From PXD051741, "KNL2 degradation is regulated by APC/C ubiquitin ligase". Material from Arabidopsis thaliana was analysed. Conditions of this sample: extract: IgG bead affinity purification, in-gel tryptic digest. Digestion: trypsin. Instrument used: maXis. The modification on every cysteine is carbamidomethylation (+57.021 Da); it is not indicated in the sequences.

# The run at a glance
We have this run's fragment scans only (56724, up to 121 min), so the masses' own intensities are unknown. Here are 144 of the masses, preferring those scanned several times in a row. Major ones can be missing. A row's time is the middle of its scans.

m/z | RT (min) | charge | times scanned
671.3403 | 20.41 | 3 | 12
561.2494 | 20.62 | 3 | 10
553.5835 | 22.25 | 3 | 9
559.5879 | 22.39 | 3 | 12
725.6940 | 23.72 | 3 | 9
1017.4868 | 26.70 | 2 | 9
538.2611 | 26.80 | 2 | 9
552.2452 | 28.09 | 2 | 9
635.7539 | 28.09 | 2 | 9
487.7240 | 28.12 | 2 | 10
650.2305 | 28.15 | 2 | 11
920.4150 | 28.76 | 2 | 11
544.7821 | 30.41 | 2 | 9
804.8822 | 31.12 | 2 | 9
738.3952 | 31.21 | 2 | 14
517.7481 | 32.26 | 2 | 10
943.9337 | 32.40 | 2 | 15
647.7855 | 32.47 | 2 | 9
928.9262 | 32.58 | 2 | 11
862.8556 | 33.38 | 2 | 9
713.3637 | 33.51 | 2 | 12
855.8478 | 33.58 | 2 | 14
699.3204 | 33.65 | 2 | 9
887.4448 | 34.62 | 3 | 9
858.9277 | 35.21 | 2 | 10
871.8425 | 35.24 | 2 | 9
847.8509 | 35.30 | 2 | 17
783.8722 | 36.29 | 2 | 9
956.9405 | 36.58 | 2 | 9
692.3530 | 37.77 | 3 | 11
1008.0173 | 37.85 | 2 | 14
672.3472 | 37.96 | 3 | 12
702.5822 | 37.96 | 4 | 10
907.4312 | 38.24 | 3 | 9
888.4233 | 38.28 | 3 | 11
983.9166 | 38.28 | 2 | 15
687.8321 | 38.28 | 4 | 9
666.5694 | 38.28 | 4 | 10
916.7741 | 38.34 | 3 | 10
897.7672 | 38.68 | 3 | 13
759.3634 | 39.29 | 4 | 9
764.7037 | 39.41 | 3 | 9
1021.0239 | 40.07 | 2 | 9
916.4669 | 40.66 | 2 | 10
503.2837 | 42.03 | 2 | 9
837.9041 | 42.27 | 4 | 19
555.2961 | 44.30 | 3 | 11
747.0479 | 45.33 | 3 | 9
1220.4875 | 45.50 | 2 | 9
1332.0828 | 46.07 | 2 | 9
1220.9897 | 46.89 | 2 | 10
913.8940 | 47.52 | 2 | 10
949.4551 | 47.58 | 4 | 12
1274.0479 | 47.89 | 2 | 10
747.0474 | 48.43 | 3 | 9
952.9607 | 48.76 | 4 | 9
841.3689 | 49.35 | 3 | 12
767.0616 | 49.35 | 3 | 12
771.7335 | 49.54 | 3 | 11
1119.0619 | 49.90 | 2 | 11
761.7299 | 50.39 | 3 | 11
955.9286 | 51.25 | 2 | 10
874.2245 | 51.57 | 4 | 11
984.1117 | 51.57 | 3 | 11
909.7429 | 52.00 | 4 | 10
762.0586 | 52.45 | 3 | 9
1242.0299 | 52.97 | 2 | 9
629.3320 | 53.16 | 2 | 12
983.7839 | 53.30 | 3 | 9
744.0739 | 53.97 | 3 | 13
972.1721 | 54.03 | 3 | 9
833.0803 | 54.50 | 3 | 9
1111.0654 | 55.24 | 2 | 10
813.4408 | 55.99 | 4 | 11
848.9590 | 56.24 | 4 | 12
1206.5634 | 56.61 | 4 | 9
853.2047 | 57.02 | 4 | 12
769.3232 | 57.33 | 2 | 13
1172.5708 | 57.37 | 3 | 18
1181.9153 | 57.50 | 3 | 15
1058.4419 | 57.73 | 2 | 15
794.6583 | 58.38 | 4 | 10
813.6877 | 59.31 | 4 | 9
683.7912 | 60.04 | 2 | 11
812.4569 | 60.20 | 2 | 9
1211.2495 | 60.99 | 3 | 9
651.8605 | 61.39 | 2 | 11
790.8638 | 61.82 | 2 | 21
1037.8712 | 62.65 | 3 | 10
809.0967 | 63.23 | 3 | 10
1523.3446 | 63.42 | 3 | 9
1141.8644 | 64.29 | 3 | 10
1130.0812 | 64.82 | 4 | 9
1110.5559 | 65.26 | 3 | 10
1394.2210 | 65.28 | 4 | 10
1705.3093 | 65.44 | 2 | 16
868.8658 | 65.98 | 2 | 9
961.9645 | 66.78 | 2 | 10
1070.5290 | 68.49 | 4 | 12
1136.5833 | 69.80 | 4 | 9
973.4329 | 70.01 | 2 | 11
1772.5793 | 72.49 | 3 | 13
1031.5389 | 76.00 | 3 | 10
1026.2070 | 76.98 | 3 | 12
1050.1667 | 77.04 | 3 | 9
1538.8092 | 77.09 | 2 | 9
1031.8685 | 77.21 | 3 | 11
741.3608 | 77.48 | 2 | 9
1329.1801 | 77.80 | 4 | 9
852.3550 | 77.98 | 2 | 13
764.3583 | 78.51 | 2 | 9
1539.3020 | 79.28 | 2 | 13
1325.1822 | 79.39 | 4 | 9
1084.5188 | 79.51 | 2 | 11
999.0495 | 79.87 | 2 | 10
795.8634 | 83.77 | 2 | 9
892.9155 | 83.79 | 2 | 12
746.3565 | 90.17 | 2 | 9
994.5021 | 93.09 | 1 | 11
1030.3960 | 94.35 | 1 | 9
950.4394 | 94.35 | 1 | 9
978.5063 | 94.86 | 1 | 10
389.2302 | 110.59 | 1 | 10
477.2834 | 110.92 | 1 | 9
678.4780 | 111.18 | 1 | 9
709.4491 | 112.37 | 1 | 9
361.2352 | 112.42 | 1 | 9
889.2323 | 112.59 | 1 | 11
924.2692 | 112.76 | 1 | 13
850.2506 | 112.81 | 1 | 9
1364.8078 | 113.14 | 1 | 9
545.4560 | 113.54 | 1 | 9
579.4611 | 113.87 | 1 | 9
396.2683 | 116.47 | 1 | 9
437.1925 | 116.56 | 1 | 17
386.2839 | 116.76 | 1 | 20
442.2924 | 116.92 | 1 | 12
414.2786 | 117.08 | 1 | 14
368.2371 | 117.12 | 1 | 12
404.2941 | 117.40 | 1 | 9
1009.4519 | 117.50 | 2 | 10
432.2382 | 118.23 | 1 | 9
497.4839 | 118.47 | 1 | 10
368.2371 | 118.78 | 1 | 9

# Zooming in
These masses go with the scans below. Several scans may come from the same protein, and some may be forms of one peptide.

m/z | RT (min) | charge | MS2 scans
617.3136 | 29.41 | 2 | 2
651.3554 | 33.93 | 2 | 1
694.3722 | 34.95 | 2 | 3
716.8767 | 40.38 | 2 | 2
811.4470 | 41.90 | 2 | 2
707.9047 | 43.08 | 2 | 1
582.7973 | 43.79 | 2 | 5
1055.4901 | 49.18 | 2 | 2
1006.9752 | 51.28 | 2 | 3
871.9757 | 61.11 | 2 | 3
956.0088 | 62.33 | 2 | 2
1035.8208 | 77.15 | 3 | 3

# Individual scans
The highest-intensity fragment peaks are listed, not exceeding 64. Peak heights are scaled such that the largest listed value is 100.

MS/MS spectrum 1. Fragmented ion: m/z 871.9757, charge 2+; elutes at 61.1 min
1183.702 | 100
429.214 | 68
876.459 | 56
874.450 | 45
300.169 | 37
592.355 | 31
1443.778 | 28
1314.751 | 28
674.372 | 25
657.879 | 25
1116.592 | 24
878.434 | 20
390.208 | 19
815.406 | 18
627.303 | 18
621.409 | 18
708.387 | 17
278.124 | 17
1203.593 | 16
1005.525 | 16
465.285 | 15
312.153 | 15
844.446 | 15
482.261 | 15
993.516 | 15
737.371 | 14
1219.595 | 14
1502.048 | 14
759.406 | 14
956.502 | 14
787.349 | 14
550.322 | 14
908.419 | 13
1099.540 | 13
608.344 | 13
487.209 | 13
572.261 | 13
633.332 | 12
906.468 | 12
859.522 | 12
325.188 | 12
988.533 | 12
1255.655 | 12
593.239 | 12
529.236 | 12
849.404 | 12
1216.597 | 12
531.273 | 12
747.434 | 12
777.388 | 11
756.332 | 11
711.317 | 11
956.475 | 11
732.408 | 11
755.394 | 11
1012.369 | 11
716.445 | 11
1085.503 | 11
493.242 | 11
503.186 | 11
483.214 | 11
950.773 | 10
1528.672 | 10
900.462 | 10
What each peak is: 1183.702 is y11; 429.214 is b3; 300.169 is b2; 592.355 is y11(2+); 1443.778 is y13; 1314.751 is y12; 657.879 is y12(2+); 1099.540 is b9; 859.522 is y8; 325.188 is int. PQV
Best hit: LWEMPQVTNTIAVLK, 0.90

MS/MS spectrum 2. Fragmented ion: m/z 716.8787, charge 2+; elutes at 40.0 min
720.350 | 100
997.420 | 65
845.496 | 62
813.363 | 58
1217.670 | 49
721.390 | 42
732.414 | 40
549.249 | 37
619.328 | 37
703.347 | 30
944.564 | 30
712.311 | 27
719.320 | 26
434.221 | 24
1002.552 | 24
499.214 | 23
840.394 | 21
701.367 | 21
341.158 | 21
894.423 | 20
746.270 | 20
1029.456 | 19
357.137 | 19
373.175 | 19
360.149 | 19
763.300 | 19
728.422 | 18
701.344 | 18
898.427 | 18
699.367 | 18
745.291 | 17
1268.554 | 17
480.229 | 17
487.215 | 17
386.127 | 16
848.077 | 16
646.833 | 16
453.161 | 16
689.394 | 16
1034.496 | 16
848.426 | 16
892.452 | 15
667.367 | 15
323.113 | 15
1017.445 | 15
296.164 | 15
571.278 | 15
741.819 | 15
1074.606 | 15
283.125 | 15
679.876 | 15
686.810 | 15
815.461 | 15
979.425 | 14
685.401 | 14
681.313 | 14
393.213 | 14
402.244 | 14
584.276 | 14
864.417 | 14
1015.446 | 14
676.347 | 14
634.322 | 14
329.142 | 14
What each peak is: 845.496 is y7; 1217.670 is y11; 732.414 is y6; 619.328 is y5; 944.564 is y8; 360.149 is b4; 701.344 is b7
Best hit: SQGSEVLLEETIK, 0.99

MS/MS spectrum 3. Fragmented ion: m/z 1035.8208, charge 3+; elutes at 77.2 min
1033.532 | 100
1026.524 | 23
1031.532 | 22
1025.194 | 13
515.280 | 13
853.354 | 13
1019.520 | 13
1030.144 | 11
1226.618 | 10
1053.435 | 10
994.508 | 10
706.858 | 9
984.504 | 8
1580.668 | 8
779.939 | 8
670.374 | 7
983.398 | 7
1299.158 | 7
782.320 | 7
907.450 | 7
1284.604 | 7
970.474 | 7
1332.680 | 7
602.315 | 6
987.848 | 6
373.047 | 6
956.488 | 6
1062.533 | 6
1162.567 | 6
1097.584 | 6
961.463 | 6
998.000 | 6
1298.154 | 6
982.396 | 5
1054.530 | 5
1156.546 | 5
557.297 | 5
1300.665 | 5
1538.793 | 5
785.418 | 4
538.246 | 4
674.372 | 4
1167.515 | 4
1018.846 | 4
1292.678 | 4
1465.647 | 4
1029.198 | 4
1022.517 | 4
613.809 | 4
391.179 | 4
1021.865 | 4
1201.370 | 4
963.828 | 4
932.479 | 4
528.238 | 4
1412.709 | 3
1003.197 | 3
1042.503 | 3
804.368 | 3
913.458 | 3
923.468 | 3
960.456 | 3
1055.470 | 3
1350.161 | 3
What each peak is: 853.354 is y7; 1030.144 is prec-NH3(3+); 1226.618 is b11; 1053.435 is y9; 706.858 is b12(2+); 984.504 is b9; 1580.668 is y14; 670.374 is b6; 782.320 is y6; 1284.604 is b23(2+); 970.474 is b17(2+); 1062.533 is b19(2+); 1162.567 is b21(2+); 1097.584 is b10; 961.463 is b17-H2O(2+); 982.396 is y8; 557.297 is b5; 785.418 is b7; 538.246 is y4; 1465.647 is y13; 613.809 is b11(2+); 391.179 is y3; 1412.709 is b12; 913.458 is b8
Best hit: KIEDAIDQAIEWLDGNQLAEADEFEDK, 0.99

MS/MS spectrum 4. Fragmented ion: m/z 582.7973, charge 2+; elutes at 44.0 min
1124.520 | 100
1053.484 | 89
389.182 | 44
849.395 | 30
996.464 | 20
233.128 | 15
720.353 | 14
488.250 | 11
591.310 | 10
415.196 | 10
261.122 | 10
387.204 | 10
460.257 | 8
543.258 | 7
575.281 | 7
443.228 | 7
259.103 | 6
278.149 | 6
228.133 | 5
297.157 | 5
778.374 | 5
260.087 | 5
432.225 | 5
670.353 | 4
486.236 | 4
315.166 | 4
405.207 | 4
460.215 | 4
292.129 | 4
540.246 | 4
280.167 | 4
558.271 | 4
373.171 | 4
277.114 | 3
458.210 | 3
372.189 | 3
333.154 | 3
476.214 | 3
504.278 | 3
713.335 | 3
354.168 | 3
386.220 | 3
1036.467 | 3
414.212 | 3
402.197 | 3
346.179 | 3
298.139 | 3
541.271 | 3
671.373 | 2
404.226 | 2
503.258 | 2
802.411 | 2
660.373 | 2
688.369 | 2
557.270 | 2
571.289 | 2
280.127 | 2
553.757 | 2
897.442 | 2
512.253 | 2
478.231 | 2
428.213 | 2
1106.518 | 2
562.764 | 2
What each peak is: -
Best hit: no confident match

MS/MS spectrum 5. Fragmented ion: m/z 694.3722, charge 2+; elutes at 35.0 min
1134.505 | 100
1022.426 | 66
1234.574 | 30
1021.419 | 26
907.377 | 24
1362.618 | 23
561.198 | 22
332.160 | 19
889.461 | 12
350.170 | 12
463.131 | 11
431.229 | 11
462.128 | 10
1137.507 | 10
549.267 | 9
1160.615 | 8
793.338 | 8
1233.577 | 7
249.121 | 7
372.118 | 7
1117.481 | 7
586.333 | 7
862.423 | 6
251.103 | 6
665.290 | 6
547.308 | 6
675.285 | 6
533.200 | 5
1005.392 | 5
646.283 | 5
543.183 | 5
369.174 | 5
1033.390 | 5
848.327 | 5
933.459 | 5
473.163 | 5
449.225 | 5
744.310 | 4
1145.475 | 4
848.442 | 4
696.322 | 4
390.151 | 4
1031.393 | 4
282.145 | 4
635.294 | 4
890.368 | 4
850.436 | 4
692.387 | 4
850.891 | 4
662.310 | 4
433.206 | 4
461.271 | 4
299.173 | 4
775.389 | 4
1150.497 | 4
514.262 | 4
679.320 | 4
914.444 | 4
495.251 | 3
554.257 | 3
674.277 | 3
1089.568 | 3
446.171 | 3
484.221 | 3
What each peak is: 889.461 is y9; 1160.615 is y12; 547.308 is y5; 369.174 is b4-NH3; 282.145 is b3-NH3; 299.173 is b3; 1089.568 is y11
Best hit: QVASLGEGVSLEAK, 0.90

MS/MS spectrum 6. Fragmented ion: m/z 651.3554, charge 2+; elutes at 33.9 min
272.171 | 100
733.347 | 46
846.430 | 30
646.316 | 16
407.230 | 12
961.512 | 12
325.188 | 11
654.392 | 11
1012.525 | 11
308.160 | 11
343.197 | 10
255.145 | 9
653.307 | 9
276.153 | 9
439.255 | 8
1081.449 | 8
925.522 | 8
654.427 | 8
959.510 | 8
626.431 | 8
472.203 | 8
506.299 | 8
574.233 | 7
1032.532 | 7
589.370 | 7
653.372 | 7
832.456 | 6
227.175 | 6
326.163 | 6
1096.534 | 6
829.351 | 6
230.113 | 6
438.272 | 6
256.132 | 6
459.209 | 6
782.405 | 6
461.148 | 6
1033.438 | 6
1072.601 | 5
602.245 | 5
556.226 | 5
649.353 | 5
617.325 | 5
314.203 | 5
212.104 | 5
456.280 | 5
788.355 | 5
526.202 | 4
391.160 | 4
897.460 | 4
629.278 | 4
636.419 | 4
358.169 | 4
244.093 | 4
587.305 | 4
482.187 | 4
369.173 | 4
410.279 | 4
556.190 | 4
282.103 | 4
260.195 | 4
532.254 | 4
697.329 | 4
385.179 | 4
What each peak is: 272.171 is y2; 733.347 is y7; 846.430 is y8; 646.316 is y6; 325.188 is b3-H2O; 1012.525 is b10-H2O; 343.197 is b3; 255.145 is y2-NH3; 439.255 is b4-NH3; 959.510 is y9; 227.175 is int. LL; 230.113 is b2; 438.272 is b4-H2O; 1072.601 is y10; 212.104 is b2-H2O; 456.280 is b4; 358.169 is y7-H2O(2+)
Best hit: QTLLLSTASDPR, 0.99

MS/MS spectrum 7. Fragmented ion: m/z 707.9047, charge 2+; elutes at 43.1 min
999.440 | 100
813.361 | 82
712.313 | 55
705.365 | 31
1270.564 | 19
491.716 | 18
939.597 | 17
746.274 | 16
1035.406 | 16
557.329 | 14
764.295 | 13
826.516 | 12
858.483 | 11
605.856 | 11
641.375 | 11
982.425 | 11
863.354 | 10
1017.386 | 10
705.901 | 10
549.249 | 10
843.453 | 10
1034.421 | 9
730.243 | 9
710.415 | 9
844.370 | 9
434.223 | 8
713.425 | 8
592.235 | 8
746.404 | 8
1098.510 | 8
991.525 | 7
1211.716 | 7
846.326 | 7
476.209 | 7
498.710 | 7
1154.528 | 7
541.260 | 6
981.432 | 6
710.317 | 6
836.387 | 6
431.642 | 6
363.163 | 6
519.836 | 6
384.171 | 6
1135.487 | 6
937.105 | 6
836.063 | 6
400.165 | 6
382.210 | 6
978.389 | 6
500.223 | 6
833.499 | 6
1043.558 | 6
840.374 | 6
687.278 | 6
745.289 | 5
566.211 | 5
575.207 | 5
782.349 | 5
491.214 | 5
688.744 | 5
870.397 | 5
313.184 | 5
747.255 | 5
What each peak is: 939.597 is y8; 557.329 is y5; 826.516 is y7; 858.483 is b8; 605.856 is y11(2+); 713.425 is y6; 476.209 is b5; 519.836 is y9(2+)
Best hit: GFGDVILRPALEK, 0.90

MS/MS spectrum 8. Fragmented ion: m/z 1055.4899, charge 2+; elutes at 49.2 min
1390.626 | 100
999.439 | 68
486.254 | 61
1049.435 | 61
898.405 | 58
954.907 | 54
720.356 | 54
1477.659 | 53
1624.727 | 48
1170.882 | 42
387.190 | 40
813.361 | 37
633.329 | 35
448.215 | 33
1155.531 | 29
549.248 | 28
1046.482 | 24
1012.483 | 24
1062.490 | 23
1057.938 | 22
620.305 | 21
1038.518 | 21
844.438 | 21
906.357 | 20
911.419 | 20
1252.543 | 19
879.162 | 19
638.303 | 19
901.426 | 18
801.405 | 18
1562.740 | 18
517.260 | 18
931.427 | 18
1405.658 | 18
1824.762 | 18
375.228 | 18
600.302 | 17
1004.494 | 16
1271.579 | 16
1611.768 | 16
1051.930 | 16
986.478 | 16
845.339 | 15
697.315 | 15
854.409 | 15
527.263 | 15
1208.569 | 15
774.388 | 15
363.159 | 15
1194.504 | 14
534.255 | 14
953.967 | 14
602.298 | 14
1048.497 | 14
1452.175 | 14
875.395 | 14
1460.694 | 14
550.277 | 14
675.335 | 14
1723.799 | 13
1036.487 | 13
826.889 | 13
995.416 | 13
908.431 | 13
What each peak is: 1390.626 is y13; 486.254 is b5; 720.356 is b7; 1477.659 is y14; 1624.727 is y15; 387.190 is b4; 633.329 is b6; 448.215 is y4; 1046.482 is prec-H2O(2+); 620.305 is y6; 1194.504 is y11; 1723.799 is y16
Best hit: ATDVVFSPVDDCLATASADR, 0.90

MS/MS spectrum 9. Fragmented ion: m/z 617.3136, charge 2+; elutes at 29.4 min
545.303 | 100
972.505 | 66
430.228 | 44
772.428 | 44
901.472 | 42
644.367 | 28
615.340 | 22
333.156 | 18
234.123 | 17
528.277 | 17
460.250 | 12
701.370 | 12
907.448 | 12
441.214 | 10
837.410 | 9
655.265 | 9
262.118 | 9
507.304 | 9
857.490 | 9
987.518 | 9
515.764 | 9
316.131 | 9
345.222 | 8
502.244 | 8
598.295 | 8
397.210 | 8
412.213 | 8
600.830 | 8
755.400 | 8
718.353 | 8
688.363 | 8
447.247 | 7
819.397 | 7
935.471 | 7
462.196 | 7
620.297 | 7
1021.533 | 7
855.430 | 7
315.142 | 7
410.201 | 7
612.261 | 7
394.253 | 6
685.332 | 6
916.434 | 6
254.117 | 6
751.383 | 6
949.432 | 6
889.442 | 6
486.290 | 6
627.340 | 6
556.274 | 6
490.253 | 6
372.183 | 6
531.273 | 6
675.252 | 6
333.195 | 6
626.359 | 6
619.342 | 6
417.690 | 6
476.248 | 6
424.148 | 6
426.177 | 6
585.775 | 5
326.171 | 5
What each peak is: 545.303 is y5; 972.505 is y9; 772.428 is y7; 901.472 is y8; 644.367 is y6; 333.156 is b3; 234.123 is a2; 528.277 is y5-NH3; 262.118 is b2; 316.131 is b3-NH3; 755.400 is y7-NH3; 462.196 is b4; 315.142 is b3-H2O; 627.340 is y6-NH3; 626.359 is y6-H2O
Best hit: NFAEQVPSSVR, 0.99

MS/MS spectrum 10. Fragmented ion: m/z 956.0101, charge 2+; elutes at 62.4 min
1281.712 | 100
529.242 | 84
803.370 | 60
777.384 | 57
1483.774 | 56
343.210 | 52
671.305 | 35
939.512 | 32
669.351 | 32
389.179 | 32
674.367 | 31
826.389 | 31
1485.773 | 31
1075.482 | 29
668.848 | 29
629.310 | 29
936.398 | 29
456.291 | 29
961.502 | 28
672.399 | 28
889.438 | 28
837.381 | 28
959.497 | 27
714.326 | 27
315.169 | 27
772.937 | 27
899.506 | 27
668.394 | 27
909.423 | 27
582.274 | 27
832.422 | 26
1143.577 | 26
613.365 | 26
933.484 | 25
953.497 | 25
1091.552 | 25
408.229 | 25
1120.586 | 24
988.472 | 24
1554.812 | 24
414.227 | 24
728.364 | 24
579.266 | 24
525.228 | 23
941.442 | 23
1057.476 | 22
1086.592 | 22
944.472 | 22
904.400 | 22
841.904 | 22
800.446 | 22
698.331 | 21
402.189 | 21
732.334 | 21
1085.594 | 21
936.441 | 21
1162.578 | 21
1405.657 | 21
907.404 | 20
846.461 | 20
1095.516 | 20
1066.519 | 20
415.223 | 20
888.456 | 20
What each peak is: 1281.712 is y11; 1483.774 is y13; 343.210 is y3; 456.291 is y4; 899.506 is y8; 1554.812 is y14; 1086.592 is y9 isotope; 800.446 is y7; 1085.594 is y9
Best hit: AATLASDPVWVMNVIPAR, 0.90

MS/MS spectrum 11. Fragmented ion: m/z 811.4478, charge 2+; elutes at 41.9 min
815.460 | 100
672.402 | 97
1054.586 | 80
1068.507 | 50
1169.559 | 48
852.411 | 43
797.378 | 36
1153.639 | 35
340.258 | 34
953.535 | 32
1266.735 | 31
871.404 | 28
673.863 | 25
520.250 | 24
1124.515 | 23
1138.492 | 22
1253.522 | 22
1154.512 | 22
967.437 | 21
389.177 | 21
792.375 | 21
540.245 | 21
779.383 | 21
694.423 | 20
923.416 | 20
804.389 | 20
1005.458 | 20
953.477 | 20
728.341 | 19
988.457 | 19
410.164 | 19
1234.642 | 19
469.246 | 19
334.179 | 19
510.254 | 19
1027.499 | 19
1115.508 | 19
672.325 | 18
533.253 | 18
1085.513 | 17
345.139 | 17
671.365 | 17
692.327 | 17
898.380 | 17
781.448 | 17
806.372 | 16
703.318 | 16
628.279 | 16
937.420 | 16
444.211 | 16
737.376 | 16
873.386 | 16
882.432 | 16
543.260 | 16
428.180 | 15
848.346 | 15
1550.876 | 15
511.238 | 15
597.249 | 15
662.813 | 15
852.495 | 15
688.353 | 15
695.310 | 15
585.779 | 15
What each peak is: 1068.507 is y10; 1169.559 is y11; 340.258 is b3; 953.477 is y9; 882.432 is y8
Best hit: IIILTDADVDGAHIR, 0.90

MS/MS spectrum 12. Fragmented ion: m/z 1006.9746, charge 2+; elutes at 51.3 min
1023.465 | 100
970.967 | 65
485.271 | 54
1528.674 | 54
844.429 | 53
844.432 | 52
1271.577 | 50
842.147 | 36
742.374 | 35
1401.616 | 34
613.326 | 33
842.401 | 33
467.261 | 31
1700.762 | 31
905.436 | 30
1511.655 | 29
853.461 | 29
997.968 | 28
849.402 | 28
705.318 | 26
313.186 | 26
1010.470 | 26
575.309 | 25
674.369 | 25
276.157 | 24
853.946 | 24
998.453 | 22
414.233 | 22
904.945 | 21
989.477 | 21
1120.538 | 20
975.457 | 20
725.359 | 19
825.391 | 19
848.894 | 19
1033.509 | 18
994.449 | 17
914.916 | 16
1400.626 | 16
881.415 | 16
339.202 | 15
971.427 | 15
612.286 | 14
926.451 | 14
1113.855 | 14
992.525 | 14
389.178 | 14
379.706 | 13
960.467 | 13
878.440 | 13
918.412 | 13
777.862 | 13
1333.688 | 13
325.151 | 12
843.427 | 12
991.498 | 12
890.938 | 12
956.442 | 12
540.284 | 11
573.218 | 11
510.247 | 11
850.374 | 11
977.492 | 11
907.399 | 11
What each peak is: 1023.465 is y9; 485.271 is b5; 1528.674 is y13; 1271.577 is y11; 742.374 is b7; 613.326 is b6; 467.261 is b5-H2O; 1700.762 is y15; 1511.655 is y13-NH3; 997.968 is prec-H2O(2+); 313.186 is b3; 575.309 is y5; 276.157 is y2; 998.453 is prec-NH3(2+); 414.233 is b4; 725.359 is b7-NH3; 914.916 is y16(2+); 1400.626 is y12; 843.427 is b8
Best hit: LAQTAQETFGDFEEAVEK, 0.99

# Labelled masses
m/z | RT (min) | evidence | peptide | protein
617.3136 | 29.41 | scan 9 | NFAEQVPSSVR | SCD2
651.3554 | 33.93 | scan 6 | QTLLLSTASDPR | QUA3
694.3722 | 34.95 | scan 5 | QVASLGEGVSLEAK | SCD2
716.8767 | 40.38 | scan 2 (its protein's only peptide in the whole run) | SQGSEVLLEETIK | hypothetical protein (A0A7G2EFB2) (rests on one peptide)
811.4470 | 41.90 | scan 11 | IIILTDADVDGAHIR | GYRBM (or a close relative)
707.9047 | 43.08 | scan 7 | GFGDVILRPALEK | hypothetical protein (A0A7G2F8C9)
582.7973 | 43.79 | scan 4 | unassigned | -
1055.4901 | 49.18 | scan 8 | ATDVVFSPVDDCLATASADR | LIS
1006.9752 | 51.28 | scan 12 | LAQTAQETFGDFEEAVEK | EXO70A1
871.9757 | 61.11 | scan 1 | LWEMPQVTNTIAVLK | LIS
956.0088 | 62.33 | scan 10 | AATLASDPVWVMNVIPAR | QUA3
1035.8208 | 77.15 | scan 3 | KIEDAIDQAIEWLDGNQLAEADEFEDK | HSP70-4

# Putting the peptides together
- Scans 1 and 8: 2 peptides of U4/U6 small nuclear ribonucleoprotein PRP4-like protein (LIS, O22212). These scans cover residues 281-295 and 301-320 of its 554 residues.
- Scans 5 and 9: 2 peptides of Coiled-coil domain-containing protein SCD2 (SCD2, Q8RWD5). These scans cover residues 136-146 and 255-268 of its 577 residues.
- Scans 6 and 10: 2 peptides of Probable pectin methyltransferase QUA3 (QUA3, Q93W95). These scans cover residues 52-63 and 458-475 of its 600 residues.